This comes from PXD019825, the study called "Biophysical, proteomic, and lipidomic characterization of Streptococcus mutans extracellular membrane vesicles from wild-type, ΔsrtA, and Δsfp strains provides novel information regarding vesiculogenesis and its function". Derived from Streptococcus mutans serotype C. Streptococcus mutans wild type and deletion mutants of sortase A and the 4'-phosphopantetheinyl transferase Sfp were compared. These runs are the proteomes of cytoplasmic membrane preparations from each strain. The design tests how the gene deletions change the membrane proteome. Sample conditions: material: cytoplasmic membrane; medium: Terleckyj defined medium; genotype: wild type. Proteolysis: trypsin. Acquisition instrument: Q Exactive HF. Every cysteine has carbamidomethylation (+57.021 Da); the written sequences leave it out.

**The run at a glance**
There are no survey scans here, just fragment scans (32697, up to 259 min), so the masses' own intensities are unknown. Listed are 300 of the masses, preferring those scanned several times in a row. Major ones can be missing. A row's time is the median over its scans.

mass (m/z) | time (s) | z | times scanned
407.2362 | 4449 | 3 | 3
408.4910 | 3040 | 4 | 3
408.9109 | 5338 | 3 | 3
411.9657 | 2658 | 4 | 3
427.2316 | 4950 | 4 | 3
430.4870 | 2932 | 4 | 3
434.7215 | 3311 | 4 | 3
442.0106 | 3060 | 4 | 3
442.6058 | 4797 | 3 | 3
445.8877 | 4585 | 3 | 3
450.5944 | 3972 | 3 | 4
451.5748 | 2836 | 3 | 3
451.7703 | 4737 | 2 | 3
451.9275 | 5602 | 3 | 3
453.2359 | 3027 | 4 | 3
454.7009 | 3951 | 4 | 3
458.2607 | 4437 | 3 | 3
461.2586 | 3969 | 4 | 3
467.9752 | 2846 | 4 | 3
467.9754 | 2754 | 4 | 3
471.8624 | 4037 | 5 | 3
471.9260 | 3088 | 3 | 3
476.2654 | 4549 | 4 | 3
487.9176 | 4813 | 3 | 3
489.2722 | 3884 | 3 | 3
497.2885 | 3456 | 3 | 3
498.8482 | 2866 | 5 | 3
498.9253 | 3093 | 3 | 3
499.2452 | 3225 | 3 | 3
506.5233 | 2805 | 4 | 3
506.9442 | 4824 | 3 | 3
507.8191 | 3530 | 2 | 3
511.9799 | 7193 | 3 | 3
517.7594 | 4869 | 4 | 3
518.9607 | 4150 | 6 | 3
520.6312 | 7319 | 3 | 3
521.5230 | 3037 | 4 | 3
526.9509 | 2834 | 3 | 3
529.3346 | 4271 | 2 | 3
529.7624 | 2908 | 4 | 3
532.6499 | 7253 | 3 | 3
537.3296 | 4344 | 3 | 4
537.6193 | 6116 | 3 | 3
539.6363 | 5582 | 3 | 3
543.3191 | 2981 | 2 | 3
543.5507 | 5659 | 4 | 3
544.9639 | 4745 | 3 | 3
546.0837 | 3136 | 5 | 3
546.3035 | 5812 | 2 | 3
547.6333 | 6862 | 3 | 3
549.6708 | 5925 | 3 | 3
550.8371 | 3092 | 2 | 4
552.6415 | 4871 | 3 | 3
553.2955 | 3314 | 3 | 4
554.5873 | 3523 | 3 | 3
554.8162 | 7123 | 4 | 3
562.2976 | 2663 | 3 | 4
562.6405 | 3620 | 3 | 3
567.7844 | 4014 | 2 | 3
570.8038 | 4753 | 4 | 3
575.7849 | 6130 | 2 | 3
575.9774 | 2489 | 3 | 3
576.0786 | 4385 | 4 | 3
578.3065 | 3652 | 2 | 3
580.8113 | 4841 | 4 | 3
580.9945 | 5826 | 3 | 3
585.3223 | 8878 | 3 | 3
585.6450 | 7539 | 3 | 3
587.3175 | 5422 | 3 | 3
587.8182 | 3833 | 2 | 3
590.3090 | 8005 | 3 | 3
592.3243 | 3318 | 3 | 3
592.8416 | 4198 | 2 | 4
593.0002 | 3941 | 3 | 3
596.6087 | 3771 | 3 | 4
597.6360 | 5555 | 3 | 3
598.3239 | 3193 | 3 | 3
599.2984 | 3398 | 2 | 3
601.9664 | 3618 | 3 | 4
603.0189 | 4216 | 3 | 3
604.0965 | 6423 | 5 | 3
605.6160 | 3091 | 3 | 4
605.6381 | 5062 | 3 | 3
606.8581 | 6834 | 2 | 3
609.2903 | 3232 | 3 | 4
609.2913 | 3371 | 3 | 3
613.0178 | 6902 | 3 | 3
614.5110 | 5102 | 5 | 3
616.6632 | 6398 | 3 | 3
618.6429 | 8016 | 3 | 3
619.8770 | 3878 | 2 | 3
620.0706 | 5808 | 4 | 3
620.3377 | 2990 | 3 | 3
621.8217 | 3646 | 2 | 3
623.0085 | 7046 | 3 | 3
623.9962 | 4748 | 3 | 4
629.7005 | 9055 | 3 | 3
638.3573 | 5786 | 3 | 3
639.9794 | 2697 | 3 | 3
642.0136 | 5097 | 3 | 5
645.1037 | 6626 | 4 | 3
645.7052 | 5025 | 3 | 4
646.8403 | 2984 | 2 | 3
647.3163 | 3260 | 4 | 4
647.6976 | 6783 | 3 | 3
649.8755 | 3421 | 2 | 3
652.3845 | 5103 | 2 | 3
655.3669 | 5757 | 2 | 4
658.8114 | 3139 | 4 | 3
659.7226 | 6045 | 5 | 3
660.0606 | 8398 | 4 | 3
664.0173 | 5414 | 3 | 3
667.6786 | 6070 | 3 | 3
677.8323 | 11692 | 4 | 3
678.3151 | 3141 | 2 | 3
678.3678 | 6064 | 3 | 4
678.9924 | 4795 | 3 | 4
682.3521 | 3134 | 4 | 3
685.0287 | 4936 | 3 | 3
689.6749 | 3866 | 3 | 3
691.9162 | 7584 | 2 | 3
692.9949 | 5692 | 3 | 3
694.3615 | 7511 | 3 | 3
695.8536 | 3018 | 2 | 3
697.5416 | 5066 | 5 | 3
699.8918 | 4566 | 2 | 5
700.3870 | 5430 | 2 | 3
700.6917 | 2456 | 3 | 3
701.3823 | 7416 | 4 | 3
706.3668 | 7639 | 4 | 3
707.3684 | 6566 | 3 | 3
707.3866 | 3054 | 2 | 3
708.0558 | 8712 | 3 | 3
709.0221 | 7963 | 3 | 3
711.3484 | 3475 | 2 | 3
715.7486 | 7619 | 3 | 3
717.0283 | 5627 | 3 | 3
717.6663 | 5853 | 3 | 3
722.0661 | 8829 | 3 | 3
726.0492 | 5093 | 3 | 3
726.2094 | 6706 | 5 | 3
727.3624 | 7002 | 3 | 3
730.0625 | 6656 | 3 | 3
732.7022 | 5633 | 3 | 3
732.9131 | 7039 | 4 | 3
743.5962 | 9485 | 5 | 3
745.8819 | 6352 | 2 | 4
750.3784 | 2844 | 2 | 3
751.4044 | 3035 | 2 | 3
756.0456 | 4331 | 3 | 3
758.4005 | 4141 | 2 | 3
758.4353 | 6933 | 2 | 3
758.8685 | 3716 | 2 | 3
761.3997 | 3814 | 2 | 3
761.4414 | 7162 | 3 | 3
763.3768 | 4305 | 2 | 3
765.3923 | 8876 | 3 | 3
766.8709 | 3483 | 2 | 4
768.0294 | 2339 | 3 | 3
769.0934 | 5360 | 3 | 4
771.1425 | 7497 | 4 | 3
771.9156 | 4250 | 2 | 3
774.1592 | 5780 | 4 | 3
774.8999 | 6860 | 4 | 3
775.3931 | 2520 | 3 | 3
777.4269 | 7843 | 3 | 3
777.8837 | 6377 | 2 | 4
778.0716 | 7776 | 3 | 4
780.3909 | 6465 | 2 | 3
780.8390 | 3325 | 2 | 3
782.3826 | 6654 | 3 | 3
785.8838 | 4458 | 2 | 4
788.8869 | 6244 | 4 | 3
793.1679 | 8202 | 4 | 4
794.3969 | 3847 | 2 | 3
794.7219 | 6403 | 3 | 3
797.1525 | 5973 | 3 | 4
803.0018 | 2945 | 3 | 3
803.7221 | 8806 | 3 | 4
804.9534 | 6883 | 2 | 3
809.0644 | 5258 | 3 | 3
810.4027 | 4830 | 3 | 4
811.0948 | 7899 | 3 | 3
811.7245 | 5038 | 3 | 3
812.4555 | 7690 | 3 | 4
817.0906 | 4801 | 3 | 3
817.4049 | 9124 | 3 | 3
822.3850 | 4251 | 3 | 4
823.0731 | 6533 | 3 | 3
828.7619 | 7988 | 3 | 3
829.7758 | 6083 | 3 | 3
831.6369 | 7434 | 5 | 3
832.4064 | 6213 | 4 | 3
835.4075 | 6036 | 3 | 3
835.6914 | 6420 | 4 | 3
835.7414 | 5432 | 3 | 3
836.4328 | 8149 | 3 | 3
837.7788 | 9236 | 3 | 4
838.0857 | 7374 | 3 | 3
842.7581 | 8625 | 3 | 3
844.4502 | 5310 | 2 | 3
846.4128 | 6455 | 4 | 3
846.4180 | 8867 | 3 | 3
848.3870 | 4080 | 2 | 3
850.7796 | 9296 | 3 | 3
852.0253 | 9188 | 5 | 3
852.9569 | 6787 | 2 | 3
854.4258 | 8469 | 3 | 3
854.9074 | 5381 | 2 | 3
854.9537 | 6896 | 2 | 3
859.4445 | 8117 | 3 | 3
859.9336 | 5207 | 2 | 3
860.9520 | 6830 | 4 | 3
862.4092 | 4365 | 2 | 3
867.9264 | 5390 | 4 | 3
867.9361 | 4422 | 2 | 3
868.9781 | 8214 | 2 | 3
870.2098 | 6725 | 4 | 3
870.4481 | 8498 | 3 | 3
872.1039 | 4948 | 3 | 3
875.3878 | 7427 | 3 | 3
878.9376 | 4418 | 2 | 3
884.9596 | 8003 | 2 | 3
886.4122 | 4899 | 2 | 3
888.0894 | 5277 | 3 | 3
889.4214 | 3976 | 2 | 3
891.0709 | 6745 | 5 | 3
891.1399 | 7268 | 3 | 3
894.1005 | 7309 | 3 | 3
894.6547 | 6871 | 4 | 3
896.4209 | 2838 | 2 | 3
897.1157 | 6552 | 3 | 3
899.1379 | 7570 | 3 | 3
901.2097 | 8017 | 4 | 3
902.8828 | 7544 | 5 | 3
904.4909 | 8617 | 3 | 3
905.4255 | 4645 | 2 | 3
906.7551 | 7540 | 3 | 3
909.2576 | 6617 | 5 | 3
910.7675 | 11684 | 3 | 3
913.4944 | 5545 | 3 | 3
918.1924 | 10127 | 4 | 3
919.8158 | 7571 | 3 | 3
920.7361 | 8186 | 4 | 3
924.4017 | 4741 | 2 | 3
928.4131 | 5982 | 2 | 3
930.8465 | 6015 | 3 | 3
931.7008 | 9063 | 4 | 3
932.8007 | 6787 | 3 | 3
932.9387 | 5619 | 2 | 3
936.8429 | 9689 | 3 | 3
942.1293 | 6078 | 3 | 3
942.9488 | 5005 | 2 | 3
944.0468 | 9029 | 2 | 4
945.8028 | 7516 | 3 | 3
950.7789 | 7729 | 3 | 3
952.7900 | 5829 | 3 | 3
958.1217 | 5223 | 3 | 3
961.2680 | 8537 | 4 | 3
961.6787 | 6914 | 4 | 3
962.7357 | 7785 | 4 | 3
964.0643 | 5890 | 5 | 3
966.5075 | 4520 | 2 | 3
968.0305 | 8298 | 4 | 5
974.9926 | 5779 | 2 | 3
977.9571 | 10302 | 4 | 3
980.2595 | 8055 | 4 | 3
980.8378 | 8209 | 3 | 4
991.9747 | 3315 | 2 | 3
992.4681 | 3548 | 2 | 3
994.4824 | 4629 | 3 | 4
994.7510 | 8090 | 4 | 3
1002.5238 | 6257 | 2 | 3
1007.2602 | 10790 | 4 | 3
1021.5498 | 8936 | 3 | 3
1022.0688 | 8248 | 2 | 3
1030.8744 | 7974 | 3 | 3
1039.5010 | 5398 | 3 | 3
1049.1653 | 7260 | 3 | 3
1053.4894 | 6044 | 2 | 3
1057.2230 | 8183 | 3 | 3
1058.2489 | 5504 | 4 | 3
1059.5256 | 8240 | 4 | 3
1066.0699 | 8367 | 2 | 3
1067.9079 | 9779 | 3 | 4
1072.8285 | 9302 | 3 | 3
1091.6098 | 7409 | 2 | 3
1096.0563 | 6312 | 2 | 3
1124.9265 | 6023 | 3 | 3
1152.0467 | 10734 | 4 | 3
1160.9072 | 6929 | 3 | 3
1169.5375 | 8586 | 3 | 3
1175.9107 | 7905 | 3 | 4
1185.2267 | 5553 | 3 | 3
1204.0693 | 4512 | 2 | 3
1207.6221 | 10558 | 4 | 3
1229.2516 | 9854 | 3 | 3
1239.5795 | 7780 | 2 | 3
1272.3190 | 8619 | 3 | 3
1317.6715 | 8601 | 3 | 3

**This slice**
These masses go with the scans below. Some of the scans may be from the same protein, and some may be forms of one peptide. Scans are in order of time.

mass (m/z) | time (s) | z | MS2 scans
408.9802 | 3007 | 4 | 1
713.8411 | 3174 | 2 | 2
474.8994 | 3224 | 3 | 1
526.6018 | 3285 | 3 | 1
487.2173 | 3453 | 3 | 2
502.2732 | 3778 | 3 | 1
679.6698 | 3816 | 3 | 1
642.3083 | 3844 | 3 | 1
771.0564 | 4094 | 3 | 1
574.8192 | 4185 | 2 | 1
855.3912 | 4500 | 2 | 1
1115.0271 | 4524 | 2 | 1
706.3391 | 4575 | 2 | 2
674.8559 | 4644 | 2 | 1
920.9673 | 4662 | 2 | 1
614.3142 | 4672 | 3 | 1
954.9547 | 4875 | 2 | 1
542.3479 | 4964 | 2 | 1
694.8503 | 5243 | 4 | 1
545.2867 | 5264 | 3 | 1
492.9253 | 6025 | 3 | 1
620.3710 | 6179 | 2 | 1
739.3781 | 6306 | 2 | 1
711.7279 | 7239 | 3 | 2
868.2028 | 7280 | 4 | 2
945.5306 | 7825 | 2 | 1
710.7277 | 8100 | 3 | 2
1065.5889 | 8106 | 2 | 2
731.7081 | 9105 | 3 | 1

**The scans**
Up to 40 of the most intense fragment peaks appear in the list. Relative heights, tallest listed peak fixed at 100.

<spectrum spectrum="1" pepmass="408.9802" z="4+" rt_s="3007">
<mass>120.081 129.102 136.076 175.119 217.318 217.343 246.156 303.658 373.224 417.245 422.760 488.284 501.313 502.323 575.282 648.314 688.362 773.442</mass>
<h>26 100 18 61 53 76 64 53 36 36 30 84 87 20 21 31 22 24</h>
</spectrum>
Labelled peaks: 120.081: immonium F, 175.119: y1, 417.245: y3, 488.284: y4, 648.314: y5, 773.442: b6
Likeliest peptide: KRFNNIVICAIER
Confidence: 0.90
Protein: Trk system potassium uptake protein TrkA (trkA, Q8DSR3)

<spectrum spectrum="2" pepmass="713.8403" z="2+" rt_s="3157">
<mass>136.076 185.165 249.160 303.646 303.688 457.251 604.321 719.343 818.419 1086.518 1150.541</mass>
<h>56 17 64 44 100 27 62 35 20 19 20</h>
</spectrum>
Labelled peaks: 136.076: immonium Y, 249.160: a2, 457.251: y4, 604.321: y5, 719.343: y6, 818.419: y7, 1150.541: y10
Likeliest peptide: YIANM[Oxidation]VDFPNAR
Confidence: 0.90
Protein: Trk system potassium uptake protein TrkA (trkA, Q8DSR3)

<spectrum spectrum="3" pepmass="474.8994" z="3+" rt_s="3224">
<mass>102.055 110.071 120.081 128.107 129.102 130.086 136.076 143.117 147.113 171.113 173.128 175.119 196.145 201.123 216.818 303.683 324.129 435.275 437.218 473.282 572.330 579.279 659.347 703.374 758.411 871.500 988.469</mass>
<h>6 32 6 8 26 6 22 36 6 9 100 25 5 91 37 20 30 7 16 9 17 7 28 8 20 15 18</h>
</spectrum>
Labelled peaks: 110.071: immonium H, 120.081: immonium F, 143.117: int AV-CO, 171.113: int AV, 173.128: a2, 175.119: y1, 201.123: b2, 435.275: y3, 572.330: y4, 703.374: y5, 988.469: y8-CH4SO
Likeliest peptide: SIAVDSM[Oxidation]MHFIR
Confidence: 0.85
Other possibilities: SIAVDSMM[Oxidation]HFIR, probability 0.05
Protein: Trk system potassium uptake protein TrkA (trkA, Q8DSR3)

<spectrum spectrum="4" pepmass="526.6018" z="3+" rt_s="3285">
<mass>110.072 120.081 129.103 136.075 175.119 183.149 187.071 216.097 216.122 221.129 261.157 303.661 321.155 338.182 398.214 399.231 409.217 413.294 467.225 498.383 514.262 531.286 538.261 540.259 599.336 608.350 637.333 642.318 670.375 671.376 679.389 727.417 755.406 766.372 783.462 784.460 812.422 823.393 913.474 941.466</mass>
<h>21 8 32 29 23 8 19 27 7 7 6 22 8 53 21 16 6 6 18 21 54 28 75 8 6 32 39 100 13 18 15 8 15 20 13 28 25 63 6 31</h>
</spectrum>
Labelled peaks: 136.075: immonium Y, 175.119: y1, 187.071: int GE, 321.155: y2-NH3, 338.182: y2, 399.231: b3, 467.225: y3, 514.262: b4, 538.261: y4, 637.333: y5, 642.318: b5, 755.406: b6, 766.372: y6, 812.422: b7, 823.393: y7, 913.474: a8, 941.466: b8
Likeliest peptide: RIEDQLGEVAEYR
Confidence: 0.99
Protein: Enolase (eno, Q8DTS9)

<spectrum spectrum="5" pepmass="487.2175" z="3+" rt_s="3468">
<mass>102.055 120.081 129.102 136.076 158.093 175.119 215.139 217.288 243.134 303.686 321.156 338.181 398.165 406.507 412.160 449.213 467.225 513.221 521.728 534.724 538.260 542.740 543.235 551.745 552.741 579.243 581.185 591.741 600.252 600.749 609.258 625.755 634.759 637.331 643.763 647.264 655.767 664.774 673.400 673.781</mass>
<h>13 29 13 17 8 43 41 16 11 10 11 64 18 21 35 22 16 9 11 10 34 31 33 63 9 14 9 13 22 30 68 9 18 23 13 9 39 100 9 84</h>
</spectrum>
Compared with scan 4, the neutral mass is about 118.15 Da lighter. The peaks in common include that scan's y1, y2, y3, y4 and y5.
Labelled peaks: 102.055: immonium E, 136.076: immonium Y, 158.093: y1-NH3, 175.119: y1, 215.139: a2, 243.134: b2, 321.156: y2-NH3, 338.181: y2, 406.507: y10³⁺, 449.213: y3-H2O, 467.225: y3, 538.260: y4, 542.740: y9-H2O²⁺, 543.235: y9-NH3²⁺, 551.745: y9²⁺, 600.252: y10-H2O²⁺, 600.749: y10-NH3²⁺, 609.258: y10²⁺, 637.331: y5, 664.774: y11-H2O²⁺, 673.781: y11²⁺
Likeliest peptide: IEDQLGEVAEYR with a calcium ion in place of two protons (+37.947 Da); the site is not settled
Confidence: 0.90
Protein: Enolase (eno, Q8DTS9)

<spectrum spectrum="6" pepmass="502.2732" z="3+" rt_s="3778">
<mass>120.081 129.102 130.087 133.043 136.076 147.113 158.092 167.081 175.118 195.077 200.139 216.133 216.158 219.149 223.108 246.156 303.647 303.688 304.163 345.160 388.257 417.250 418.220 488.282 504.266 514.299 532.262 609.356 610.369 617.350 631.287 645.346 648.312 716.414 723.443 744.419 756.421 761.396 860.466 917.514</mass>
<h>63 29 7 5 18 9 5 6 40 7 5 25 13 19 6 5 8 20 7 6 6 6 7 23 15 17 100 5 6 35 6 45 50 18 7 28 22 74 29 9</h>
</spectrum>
Relative to scan 1, the neutral mass is about 128.09 Da lighter. The peaks in common include that scan's y1, y3, y4 and y5. Moved by the same mass: scan 1's b6 to 645.346 (b5 here).
Labelled peaks: 120.081: immonium F, 133.043: immonium C(cam), 158.092: y1-NH3, 175.118: y1, 304.163: y2, 345.160: int ICA, 417.250: y3, 418.220: b3, 488.282: y4, 504.266: a4, 532.262: b4, 617.350: a5, 631.287: y5-NH3, 645.346: b5, 648.312: y5, 716.414: a6, 744.419: b6, 761.396: y6, 860.466: y7
Likeliest peptide: RFNNIVICAIER
Confidence: 0.99
Protein: Trk system potassium uptake protein TrkA (trkA, Q8DSR3)

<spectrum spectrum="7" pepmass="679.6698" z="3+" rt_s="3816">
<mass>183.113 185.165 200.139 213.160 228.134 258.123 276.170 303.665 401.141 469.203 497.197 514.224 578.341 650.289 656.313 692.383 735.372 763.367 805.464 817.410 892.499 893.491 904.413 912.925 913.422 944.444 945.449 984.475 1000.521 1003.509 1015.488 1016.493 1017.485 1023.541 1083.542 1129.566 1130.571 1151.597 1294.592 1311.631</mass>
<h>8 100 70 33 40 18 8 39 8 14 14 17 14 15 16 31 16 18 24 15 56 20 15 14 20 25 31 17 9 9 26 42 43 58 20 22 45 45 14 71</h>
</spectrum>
Labelled peaks: 185.165: a2, 200.139: int NL-CO, 213.160: b2, 228.134: int NL, 401.141: int DGNN, 578.341: y4, 656.313: y10²⁺, 692.383: y5, 805.464: y6, 892.499: y7, 904.413: y15-NH3²⁺, 912.925: y15²⁺, 913.422: y15²⁺ iso1, 1023.541: y8, 1151.597: y9, 1294.592: y10-NH3, 1311.631: y10
Likeliest peptide: IVDGNNLCQMSLNQFRK
Confidence: 0.99
Protein: Trk system potassium uptake protein TrkA (trkA, Q8DSR3)

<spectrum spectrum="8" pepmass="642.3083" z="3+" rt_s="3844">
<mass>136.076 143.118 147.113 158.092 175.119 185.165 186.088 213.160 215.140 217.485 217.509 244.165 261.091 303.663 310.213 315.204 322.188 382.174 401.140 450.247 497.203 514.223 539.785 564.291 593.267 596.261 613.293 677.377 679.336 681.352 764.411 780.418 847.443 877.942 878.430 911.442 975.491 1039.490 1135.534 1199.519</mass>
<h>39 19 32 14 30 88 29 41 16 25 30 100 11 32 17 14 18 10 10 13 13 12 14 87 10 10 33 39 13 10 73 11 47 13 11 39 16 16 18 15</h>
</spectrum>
Against scan 7, the neutral mass is about 112.08 Da lighter. Recurring here: that scan's b2. Moved by the same mass: that scan's y8 to 911.442 (y7 here), y9 to 1039.490 (y8 here).
Labelled peaks: 158.092: y1-NH3, 175.119: y1, 185.165: a2, 213.160: b2, 322.188: y2, 401.140: int DGNN, 450.247: y3, 564.291: y4, 596.261: b6-NH3, 613.293: b6, 677.377: y5, 764.411: y6, 847.443: y7-CH4SO, 911.442: y7, 1039.490: y8, 1135.534: y9-CH4SO, 1199.519: y9
Likeliest peptide: IVDGNNLCQM[Oxidation]SLNQFR
Confidence: 0.90
Protein: Trk system potassium uptake protein TrkA (trkA, Q8DSR3)

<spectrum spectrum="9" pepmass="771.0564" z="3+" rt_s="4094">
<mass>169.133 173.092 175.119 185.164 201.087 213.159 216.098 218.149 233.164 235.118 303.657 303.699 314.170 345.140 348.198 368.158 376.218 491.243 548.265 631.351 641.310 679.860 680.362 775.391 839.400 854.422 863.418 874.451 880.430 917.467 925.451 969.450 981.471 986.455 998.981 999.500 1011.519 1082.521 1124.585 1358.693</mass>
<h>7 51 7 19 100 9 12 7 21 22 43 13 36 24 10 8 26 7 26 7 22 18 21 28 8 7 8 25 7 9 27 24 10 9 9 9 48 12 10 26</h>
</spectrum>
Labelled peaks: 173.092: a2, 201.087: b2, 216.098: int SQ, 218.149: y2, 235.118: int PH, 314.170: b3, 345.140: int SQE, 376.218: y4, 491.243: y5, 548.265: b5, 641.310: b11-H2O²⁺, 679.860: y13²⁺, 680.362: y13²⁺ iso1, 775.391: y8, 874.451: y9, 925.451: y17²⁺, 998.981: y18²⁺, 1011.519: y10, 1082.521: b20²⁺, 1124.585: y11, 1358.693: y13
Likeliest peptide: AELFSQEFPHIHVVQGDGTAK via the M+1 peak
Confidence: 0.99
Protein: Trk system potassium uptake protein TrkA (trkA, Q8DSR3)

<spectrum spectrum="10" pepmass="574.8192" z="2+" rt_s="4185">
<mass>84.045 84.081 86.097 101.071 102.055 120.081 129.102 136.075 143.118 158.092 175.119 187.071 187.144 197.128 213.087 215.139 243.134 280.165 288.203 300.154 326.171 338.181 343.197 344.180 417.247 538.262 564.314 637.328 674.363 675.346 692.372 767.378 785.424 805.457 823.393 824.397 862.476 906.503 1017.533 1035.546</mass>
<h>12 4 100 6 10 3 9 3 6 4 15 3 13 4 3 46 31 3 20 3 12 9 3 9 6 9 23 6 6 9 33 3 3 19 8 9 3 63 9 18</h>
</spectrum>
Labelled peaks: 84.045: immonium E-H2O, 86.097: immonium L/I, 101.071: immonium Q, 102.055: immonium E, 120.081: immonium F, 158.092: y1-NH3, 175.119: y1, 215.139: a2, 243.134: b2, 288.203: y2, 326.171: b3-H2O, 343.197: int TLQ, 344.180: b3, 417.247: y3, 564.314: y4, 674.363: y5-H2O, 675.346: y5-NH3, 692.372: y5, 805.457: y6, 906.503: y7, 1017.533: y8-H2O, 1035.546: y8
Likeliest peptide: IETLQFEIR
Confidence: 0.99
Protein: Trk system potassium uptake protein TrkA (trkA, Q8DSR3)

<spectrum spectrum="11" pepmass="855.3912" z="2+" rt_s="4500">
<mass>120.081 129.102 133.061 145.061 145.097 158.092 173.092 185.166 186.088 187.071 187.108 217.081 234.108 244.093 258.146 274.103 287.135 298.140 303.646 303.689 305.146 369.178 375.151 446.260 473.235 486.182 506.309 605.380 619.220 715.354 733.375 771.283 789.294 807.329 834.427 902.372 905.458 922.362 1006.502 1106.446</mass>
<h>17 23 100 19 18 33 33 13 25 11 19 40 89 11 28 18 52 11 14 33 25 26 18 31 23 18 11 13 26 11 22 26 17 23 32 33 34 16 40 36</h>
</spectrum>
Labelled peaks: 133.061: y1, 145.061: b2, 145.097: int AT-CO, 173.092: int AT, 187.071: int GE, 187.108: int SV, 217.081: y2-NH3, 234.108: y2, 258.146: int SVA, 274.103: b3, 287.135: y3-H2O, 305.146: y3, 375.151: b4, 473.235: y5-H2O, 486.182: b5-H2O, 619.220: b6, 789.294: b8-H2O, 902.372: b9-H2O, 1106.446: b11
Likeliest peptide: SGETEDSTIADISVATN
Confidence: 0.99
Protein: Enolase (eno, Q8DTS9)

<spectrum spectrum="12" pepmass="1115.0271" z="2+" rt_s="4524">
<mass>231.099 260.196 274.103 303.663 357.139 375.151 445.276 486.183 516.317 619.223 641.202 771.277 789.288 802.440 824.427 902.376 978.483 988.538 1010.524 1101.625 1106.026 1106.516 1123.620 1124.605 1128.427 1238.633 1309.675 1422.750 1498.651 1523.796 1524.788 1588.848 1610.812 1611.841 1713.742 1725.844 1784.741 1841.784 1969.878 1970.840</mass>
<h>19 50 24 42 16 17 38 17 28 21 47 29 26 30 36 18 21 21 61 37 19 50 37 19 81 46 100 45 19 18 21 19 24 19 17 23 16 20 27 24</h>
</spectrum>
Against scan 11, this peptide measures about 519.27 Da heavier. The peaks in common include scan 11's b3, b4 and b6.
Labelled peaks: 231.099: int ET, 260.196: y2, 274.103: b3, 357.139: b4-H2O, 375.151: b4, 445.276: y4, 486.183: b5-H2O, 516.317: y5, 619.223: b6, 789.288: b8-H2O, 802.440: y8, 902.376: b9-H2O, 978.483: y19²⁺, 988.538: y10, 1101.625: y11, 1106.026: p-H2O²⁺, 1106.516: p-NH3²⁺, 1128.427: b11, 1238.633: y12, 1309.675: y13, 1422.750: y14, 1498.651: b15, 1523.796: y15, 1524.788: y15 iso1, 1610.812: y16, 1713.742: b17, 1725.844: y17, 1841.784: b19, 1969.878: b20
Likeliest peptide: SGETEDSTIADISVATNAGQIK and a sodium ion in place of a proton (+21.982 Da), position not fixed by the fragments
Confidence: 0.90
Protein: Enolase (eno, Q8DTS9)

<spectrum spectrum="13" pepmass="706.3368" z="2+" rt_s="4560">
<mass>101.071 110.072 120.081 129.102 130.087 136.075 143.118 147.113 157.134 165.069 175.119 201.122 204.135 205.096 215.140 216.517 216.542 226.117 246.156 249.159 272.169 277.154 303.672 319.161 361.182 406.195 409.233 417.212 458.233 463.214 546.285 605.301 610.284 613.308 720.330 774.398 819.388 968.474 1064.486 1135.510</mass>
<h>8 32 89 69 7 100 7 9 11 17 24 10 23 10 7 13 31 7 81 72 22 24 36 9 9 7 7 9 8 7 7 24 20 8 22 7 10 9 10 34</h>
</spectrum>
Labelled peaks: 120.081: immonium F, 136.075: immonium Y, 175.119: y1, 246.156: y2, 249.159: a2, 277.154: b2, 361.182: y3, 458.233: y4, 605.301: y5, 720.330: y6, 819.388: y7, 1064.486: y9, 1135.510: y10
Likeliest peptide: YIANMVDFPN[Deamidated]AR
Confidence: 0.99
Protein: Trk system potassium uptake protein TrkA (trkA, Q8DSR3)

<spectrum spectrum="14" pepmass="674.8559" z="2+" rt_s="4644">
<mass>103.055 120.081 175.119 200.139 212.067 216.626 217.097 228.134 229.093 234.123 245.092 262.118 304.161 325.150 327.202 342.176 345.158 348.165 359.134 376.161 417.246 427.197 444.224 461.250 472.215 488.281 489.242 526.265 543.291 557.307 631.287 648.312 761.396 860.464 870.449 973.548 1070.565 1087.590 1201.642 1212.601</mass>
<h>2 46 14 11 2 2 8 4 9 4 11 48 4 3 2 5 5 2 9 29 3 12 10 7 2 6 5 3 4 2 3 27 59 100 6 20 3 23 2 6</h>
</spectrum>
Against scan 6, the neutral mass is about 156.10 Da lighter. The peaks in common include scan 6's y1, y2, y3, y4, y5, y6 and y7. Moved by the same mass: scan 6's b3 to 262.118 (b2 here), b4 to 376.161 (b3 here), b5 to 489.242 (b4 here).
Labelled peaks: 120.081: immonium F, 175.119: y1, 200.139: int NI-CO, 228.134: int NI, 229.093: int NN, 234.123: a2, 245.092: b2-NH3, 262.118: b2, 304.161: y2, 327.202: int NIV, 342.176: int NNI, 345.158: int ICA, 348.165: a3, 359.134: b3-NH3, 376.161: b3, 417.246: y3, 444.224: int VICA, 461.250: a4, 472.215: b4-NH3, 488.281: y4, 489.242: b4, 631.287: y5-NH3, 648.312: y5, 761.396: y6, 860.464: y7, 973.548: y8, 1070.565: y9-NH3, 1087.590: y9, 1201.642: y10
Likeliest peptide: FNNIVICAIER
Confidence: 0.99
Protein: Trk system potassium uptake protein TrkA (trkA, Q8DSR3)

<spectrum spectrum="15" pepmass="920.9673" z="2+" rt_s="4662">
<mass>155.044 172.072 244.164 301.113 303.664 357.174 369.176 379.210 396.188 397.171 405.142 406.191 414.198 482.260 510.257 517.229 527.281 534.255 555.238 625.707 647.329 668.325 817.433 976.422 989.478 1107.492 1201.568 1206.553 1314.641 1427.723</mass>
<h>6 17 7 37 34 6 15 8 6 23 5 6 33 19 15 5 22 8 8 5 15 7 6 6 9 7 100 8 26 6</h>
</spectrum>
Labelled peaks: 155.044: b2-NH3, 172.072: b2, 301.113: b3, 357.174: int NEL, 396.188: b4-H2O, 397.171: b4-NH3, 406.191: y4, 414.198: b4, 510.257: b5-NH3, 517.229: y5-NH3, 527.281: b5, 534.255: y5, 555.238: int PDGDAV, 647.329: y6, 817.433: y8, 989.478: y10, 1201.568: y12, 1314.641: y13, 1427.723: y14
Likeliest peptide: GNELIIPDGDAVIQSGDK
Confidence: 0.99
Protein: Trk system potassium uptake protein TrkA (trkA, Q8DSR3)

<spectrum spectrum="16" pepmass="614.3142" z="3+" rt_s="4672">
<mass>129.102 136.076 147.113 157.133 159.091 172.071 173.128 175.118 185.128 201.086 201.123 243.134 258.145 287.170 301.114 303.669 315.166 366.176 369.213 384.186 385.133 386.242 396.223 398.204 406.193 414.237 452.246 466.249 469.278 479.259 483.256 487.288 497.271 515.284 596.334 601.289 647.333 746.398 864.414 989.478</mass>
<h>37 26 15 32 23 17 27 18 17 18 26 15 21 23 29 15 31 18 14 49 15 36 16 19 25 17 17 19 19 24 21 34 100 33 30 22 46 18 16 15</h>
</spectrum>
Same neutral mass as scan 15, in a different charge state and at about the same time. Recurring here: scan 15's b2, b3, y4, y6 and y10.
Labelled peaks: 129.102: y1-H2O, 147.113: y1, 172.071: b2, 301.114: b3, 315.166: y6-H2O²⁺, 385.133: int PDGD, 406.193: y4, 601.289: y12²⁺, 647.333: y6, 746.398: y7, 989.478: y10
Likeliest peptide: GNELIIPDGDAVIQSGDK
Confidence: 0.90
Protein: Trk system potassium uptake protein TrkA (trkA, Q8DSR3)

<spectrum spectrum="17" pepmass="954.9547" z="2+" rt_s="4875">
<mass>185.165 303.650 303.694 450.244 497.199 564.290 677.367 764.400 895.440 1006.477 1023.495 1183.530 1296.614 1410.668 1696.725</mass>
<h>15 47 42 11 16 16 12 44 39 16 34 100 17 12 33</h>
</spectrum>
Against scan 8, this peptide measures about 16.01 Da lighter. Shared peaks include scan 8's y3, y4, y5 and y6. Shifted by that mass: scan 8's y7 to 895.440, y8 to 1023.495, y9 to 1183.530.
Labelled peaks: 185.165: a2, 450.244: y3, 564.290: y4, 677.367: y5, 764.400: y6, 895.440: y7, 1006.477: y8-NH3, 1023.495: y8, 1183.530: y9, 1296.614: y10, 1410.668: y11, 1696.725: y14
Likeliest peptide: IVDGNNLCQMSLNQFR
Confidence: 0.99
Protein: Trk system potassium uptake protein TrkA (trkA, Q8DSR3)

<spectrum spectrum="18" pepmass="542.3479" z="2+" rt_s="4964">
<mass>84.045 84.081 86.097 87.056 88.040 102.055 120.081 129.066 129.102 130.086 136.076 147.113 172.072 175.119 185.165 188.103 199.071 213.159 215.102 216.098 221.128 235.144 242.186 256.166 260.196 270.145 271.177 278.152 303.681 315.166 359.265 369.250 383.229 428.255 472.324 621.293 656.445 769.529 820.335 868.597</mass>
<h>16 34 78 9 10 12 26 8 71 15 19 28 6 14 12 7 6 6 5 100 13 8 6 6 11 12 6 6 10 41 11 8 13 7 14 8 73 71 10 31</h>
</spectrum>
Labelled peaks: 86.097: immonium L/I, 87.056: immonium N, 175.119: y1, 185.165: int VL-CO, 188.103: a2, 199.071: b2-NH3, 213.159: int VL, 216.098: b2, 256.166: int IAA, 271.177: y2-NH3, 315.166: b3, 369.250: int LIAA, 428.255: b4, 472.324: y4, 656.445: y6, 769.529: y7, 868.597: y8
Likeliest peptide: TNVLIAAIIR
Confidence: 0.99
Protein: Trk system potassium uptake protein TrkA (trkA, Q8DSR3)

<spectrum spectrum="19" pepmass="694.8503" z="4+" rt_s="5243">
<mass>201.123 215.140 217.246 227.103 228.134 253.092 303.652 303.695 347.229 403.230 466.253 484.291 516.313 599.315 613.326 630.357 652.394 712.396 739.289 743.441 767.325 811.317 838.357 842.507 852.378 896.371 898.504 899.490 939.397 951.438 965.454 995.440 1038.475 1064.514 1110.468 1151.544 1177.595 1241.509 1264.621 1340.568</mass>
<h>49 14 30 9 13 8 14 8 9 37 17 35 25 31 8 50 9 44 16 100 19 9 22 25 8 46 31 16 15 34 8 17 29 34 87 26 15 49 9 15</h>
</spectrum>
Labelled peaks: 201.123: b2, 347.229: y3, 484.291: y4, 599.315: y5, 613.326: y16³⁺, 712.396: y6, 898.504: y8, 939.397: b8, 1038.475: b9, 1151.544: b10, 1264.621: b11
Likeliest peptide: SLVEEEHDVILIEENESVLN[Deamidated]HVTK
Confidence: 0.90
Protein: Trk system potassium uptake protein TrkA (trkA, Q8DSR3)

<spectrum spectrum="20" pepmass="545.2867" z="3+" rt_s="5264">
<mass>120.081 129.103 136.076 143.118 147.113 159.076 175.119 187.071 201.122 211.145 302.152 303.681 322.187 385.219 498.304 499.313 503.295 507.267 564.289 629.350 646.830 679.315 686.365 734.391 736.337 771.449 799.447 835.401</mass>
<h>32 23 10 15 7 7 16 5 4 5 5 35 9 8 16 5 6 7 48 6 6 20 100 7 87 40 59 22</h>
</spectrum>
Labelled peaks: 120.081: immonium F, 175.119: y1, 302.152: int IMG, 322.187: y2, 385.219: b3, 498.304: b4, 507.267: y4, 564.289: y5, 679.315: y6, 686.365: b6, 736.337: y7, 771.449: a7, 799.447: b7, 835.401: y8
Likeliest peptide: RLDIMGIVGN[Deamidated]GANFR
Confidence: 0.99
Protein: Trk system potassium uptake protein TrkA (trkA, Q8DSR3)

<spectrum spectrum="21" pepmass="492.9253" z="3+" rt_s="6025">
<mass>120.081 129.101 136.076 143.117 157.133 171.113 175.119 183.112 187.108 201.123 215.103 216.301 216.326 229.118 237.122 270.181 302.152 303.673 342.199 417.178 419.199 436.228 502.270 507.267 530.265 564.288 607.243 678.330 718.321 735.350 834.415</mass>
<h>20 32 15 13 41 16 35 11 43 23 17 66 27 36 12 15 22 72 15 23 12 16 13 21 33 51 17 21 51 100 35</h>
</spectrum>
Compared with scan 20, this peptide measures about 157.08 Da lighter. The peaks in common include scan 20's y1, y4 and y5. Moved by the same mass: that scan's y8 to 678.330 (y6 here).
Labelled peaks: 120.081: immonium F, 143.117: int GI-CO, 171.113: int GI, 175.119: y1, 201.123: a2, 229.118: b2, 270.181: int GIV, 302.152: int IMG, 342.199: b3, 417.178: int DIMG, 419.199: y3-NH3, 436.228: y3, 502.270: a5, 507.267: y4, 530.265: b5, 564.288: y5, 678.330: y6, 718.321: y7-NH3, 735.350: y7, 834.415: y8
Likeliest peptide: LDIMGIVGNGANFR
Confidence: 0.99
Protein: Trk system potassium uptake protein TrkA (trkA, Q8DSR3)

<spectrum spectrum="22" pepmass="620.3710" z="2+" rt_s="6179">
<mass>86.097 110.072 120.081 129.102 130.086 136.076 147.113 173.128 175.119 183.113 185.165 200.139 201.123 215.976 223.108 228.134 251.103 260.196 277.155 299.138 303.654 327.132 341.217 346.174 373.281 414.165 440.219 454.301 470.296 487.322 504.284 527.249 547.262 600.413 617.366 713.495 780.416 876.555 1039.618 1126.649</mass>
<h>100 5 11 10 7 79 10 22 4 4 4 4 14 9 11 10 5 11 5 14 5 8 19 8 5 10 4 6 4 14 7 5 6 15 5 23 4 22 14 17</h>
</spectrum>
Labelled peaks: 86.097: immonium L/I, 129.102: y1-H2O, 130.086: y1-NH3, 136.076: immonium Y, 147.113: y1, 173.128: a2, 183.113: b2-H2O, 200.139: int LN-CO, 201.123: b2, 223.108: int SY-CO, 228.134: int LN, 251.103: int SY, 260.196: y2, 277.155: int YL, 299.138: int YY-CO, 327.132: int YY, 341.217: int LLN, 346.174: b3-H2O, 373.281: y3, 414.165: int SYY, 440.219: int YYL, 454.301: int LLNI, 470.296: y4-NH3, 487.322: y4, 504.284: int YLLN, 527.249: b4, 600.413: y5, 713.495: y6, 876.555: y7, 1039.618: y8, 1126.649: y9
Likeliest peptide: ISYYLLNILK
Confidence: 0.99
Protein: Trk system potassium uptake protein TrkA (trkA, Q8DSR3)

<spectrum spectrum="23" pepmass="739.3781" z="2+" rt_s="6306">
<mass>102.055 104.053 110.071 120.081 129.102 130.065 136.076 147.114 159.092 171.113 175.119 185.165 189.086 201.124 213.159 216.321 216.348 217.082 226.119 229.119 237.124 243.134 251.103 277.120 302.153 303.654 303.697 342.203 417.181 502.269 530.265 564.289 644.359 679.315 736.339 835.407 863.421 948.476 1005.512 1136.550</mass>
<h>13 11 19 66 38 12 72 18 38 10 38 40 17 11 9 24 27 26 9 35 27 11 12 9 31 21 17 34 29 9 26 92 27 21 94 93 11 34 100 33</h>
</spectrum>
Relative to scan 21, the neutral mass is about 0.99 Da heavier. Recurring here: scan 21's b2, b3, b5, y1 and y5. Shifted by that mass: scan 21's y6 to 679.315, y7 to 736.339, y8 to 835.407.
Labelled peaks: 104.053: immonium M, 120.081: immonium F, 171.113: int GI, 175.119: y1, 185.165: int IV-CO, 201.124: a2, 213.159: int IV, 229.119: b2, 302.153: int IMG, 342.203: b3, 417.181: int DIMG, 502.269: a5, 530.265: b5, 564.289: y5, 679.315: y6, 736.339: y7, 835.407: y8, 1005.512: y10, 1136.550: y11
Likeliest peptide: LDIMGIVGN[Deamidated]GANFR
Confidence: 0.99
Protein: Trk system potassium uptake protein TrkA (trkA, Q8DSR3)

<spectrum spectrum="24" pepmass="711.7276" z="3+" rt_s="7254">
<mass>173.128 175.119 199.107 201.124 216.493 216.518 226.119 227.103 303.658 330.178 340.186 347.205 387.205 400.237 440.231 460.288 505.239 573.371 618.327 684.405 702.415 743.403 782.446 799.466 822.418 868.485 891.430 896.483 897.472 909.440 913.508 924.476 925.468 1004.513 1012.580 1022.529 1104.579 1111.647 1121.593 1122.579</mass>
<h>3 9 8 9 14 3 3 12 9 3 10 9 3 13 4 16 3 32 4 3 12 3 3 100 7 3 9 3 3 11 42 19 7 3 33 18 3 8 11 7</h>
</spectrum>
Labelled peaks: 173.128: int SL-CO, 175.119: y1, 201.124: int SL, 226.119: b2-H2O, 227.103: b2-NH3, 330.178: a3, 340.186: int PEL, 347.205: y3, 400.237: y7²⁺, 460.288: y4, 505.239: b4, 573.371: y5, 618.327: b5, 684.405: y6-H2O, 702.415: y6, 782.446: y7-NH3, 799.466: y7, 822.418: b7, 891.430: b8-H2O, 896.483: y8-NH3, 909.440: b8, 913.508: y8, 1004.513: b9-H2O, 1012.580: y9, 1022.529: b9, 1104.579: b10-NH3, 1111.647: y10, 1121.593: b10
Likeliest peptide: DKNFLGFSLVVNPELLTAR
Confidence: 0.99
Protein: Trk system potassium uptake protein TrkA (trkA, Q8DSR3)

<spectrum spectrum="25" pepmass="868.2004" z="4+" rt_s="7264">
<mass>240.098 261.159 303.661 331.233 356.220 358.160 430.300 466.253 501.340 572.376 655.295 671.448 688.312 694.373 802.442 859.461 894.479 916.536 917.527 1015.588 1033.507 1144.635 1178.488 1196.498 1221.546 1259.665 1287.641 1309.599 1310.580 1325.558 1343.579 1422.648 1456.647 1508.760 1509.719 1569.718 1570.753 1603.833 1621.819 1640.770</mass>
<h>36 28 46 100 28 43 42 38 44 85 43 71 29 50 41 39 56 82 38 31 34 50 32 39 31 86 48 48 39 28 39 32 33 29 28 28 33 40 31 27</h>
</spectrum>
Labelled peaks: 261.159: int IF, 331.233: y3, 356.220: b3, 430.300: y4, 501.340: y5, 572.376: y6, 655.295: b11²⁺, 671.448: y7, 694.373: y13²⁺, 894.479: y17²⁺, 916.536: y9, 1015.588: y10, 1033.507: b18-NH3²⁺, 1144.635: y11, 1259.665: y12, 1309.599: b11, 1422.648: b12, 1569.718: b13, 1603.833: y15
Likeliest peptide: ILEQADVQHCDIFIAITDKDEVNMVAAVLAK
Confidence: 0.99
Protein: Trk system potassium uptake protein TrkA (trkA, Q8DSR3)

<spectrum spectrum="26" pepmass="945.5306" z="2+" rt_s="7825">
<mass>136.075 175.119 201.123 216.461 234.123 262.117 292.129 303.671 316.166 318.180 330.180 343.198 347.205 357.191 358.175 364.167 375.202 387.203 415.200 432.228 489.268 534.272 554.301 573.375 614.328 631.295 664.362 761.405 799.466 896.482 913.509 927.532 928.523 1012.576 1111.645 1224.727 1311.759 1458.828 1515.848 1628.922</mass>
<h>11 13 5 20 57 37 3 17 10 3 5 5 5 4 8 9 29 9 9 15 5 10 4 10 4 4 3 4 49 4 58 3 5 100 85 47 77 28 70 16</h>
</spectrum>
Relative to scan 24, the neutral mass is about 243.11 Da lighter. Shared peaks include scan 24's y1, y3, y5, y7, y8, y9 and y10. Shifted by that mass: that scan's b4 to 262.117 (b2 here), b5 to 375.202 (b3 here).
Labelled peaks: 175.119: y1, 201.123: int SL, 234.123: a2, 262.117: b2, 292.129: int GFS, 318.180: int FLG, 330.180: y3-NH3, 347.205: y3, 357.191: b3-H2O, 358.175: b3-NH3, 375.202: b3, 415.200: b4-NH3, 432.228: b4, 573.375: y5, 799.466: y7, 896.482: y8-NH3, 913.509: y8, 1012.576: y9, 1111.645: y10, 1224.727: y11, 1311.759: y12, 1458.828: y13, 1515.848: y14, 1628.922: y15
Likeliest peptide: NFLGFSLVVNPELLTAR
Confidence: 0.99
Protein: Trk system potassium uptake protein TrkA (trkA, Q8DSR3)

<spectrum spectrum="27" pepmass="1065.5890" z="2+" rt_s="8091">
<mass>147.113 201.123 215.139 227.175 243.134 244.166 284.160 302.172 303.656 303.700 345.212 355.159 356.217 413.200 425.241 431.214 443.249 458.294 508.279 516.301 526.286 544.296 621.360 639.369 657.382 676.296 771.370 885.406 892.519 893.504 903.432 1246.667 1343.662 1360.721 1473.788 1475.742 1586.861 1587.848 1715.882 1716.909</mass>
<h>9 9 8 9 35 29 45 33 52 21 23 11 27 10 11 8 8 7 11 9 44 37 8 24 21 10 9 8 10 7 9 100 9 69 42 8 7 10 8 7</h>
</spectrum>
Labelled peaks: 147.113: y1, 201.123: int SI, 215.139: int IT, 227.175: int IL, 243.134: int LE, 244.166: y2, 284.160: b3-H2O, 302.172: b3, 345.212: y3, 355.159: int PEQ, 356.217: int ILE, 443.249: int SILE, 458.294: y4, 516.301: a5, 526.286: b5-H2O, 544.296: b5, 639.369: b6-H2O, 657.382: b6, 676.296: int PEQFSS, 892.519: y8, 1246.667: y11, 1343.662: y12-NH3, 1360.721: y12, 1473.788: y13, 1586.861: y14
Likeliest peptide: TSILEIINPEQFSSIITPK
Confidence: 0.95
Protein: Trk system potassium uptake protein TrkA (trkA, Q8DSR3)

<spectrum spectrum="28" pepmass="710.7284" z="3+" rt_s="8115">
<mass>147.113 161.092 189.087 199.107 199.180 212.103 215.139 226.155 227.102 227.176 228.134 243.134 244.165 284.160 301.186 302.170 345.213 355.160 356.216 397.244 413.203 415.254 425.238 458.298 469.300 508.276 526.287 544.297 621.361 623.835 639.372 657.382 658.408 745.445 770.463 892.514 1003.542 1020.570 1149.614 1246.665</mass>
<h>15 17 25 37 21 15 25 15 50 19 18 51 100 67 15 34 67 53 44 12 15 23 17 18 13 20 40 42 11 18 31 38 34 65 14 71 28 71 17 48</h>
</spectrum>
Same neutral mass as scan 27, in a different charge state and at about the same time. The peaks in common include that scan's b5, b6, y1, y2, y3, y4, y8 and y11.
Labelled peaks: 147.113: y1, 161.092: a2, 189.087: b2, 199.107: int TP, 199.180: int IL-CO, 212.103: int NP, 215.139: int IT, 226.155: y2-H2O, 227.102: int PE, 227.176: int IL, 228.134: int IN, 243.134: int LE, 244.165: y2, 284.160: b3-H2O, 302.170: b3, 345.213: y3, 355.160: int PEQ, 356.216: int ILE, 397.244: b4-H2O, 415.254: b4, 458.298: y4, 469.300: int ILEI, 526.287: b5-H2O, 544.297: b5, 623.835: y11²⁺, 639.372: b6-H2O, 657.382: b6, 658.408: y6, 745.445: y7, 770.463: b7, 892.514: y8, 1003.542: y9-NH3, 1020.570: y9, 1149.614: y10, 1246.665: y11
Likeliest peptide: TSILEIINPEQFSSIITPK
Confidence: 0.99
Protein: Trk system potassium uptake protein TrkA (trkA, Q8DSR3)

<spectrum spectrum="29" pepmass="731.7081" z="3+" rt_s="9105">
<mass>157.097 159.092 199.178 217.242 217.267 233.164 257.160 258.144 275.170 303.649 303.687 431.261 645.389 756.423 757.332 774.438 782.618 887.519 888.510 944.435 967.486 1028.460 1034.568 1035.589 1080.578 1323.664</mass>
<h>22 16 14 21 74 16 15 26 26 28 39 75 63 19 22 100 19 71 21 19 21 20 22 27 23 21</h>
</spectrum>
Labelled peaks: 157.097: b2, 257.160: y2-H2O, 258.144: y2-NH3, 275.170: y2, 431.261: y4, 645.389: y6, 756.423: y7-H2O, 757.332: b7, 774.438: y7, 887.519: y8, 1034.568: y9
Likeliest peptide: GVDEENIIASMFLETLGVQK
Confidence: 0.90
Protein: Trk system potassium uptake protein TrkA (trkA, Q8DSR3)

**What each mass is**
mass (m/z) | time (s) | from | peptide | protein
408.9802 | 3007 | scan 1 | KRFNNIVICAIER | trkA
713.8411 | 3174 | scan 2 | YIANM[Oxidation]VDFPNAR | trkA
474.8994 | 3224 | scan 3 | SIAVDSM[Oxidation]MHFIR (site uncertain) | trkA
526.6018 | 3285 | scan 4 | RIEDQLGEVAEYR | eno
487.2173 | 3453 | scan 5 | IEDQLGEVAEYR, carrying a calcium ion in place of two protons (+37.947 Da) at an undetermined site | eno
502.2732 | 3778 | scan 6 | RFNNIVICAIER | trkA
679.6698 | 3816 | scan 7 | IVDGNNLCQMSLNQFRK | trkA
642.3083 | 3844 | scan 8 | IVDGNNLCQM[Oxidation]SLNQFR | trkA
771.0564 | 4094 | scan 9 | AELFSQEFPHIHVVQGDGTAK via the M+1 peak | trkA
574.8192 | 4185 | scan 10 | IETLQFEIR | trkA
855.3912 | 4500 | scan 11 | SGETEDSTIADISVATN | eno
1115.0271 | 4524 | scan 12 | SGETEDSTIADISVATNAGQIK and a sodium ion in place of a proton (+21.982 Da), position not fixed by the fragments | eno
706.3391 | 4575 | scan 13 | YIANMVDFPN[Deamidated]AR | trkA
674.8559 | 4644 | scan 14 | FNNIVICAIER | trkA
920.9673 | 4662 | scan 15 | GNELIIPDGDAVIQSGDK | trkA
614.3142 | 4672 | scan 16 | GNELIIPDGDAVIQSGDK | trkA
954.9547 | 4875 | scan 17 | IVDGNNLCQMSLNQFR | trkA
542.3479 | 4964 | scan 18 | TNVLIAAIIR | trkA
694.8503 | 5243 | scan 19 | SLVEEEHDVILIEENESVLN[Deamidated]HVTK | trkA
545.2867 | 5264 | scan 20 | RLDIMGIVGN[Deamidated]GANFR | trkA
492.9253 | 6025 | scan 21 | LDIMGIVGNGANFR | trkA
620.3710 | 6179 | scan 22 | ISYYLLNILK | trkA
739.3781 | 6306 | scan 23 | LDIMGIVGN[Deamidated]GANFR | trkA
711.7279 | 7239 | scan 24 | DKNFLGFSLVVNPELLTAR | trkA
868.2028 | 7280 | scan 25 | ILEQADVQHCDIFIAITDKDEVNMVAAVLAK | trkA
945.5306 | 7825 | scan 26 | NFLGFSLVVNPELLTAR | trkA
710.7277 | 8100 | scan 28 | TSILEIINPEQFSSIITPK | trkA
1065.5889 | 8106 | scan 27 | TSILEIINPEQFSSIITPK | trkA
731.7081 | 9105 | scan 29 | GVDEENIIASMFLETLGVQK | trkA

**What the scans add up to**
- Scans 1, 2, 3, 6, 7, 8, 9, 10, 13, 14, 15, 16, 17, 18, 19, 20, 21, 22, 23, 24, 25, 26, 27, 28 and 29: 20 peptides of Trk system potassium uptake protein TrkA (trkA, Q8DSR3). These scans cover residues 18-87, 110-140, 157-203, 236-245, 263-283, 302-321, 329-359, 380-388 and 405-414 of its 451 residues.
- Scans 4, 5, 11 and 12: 4 peptides of Enolase (eno, Q8DTS9). These scans cover residues 371-392 and 410-422 of its 432 residues.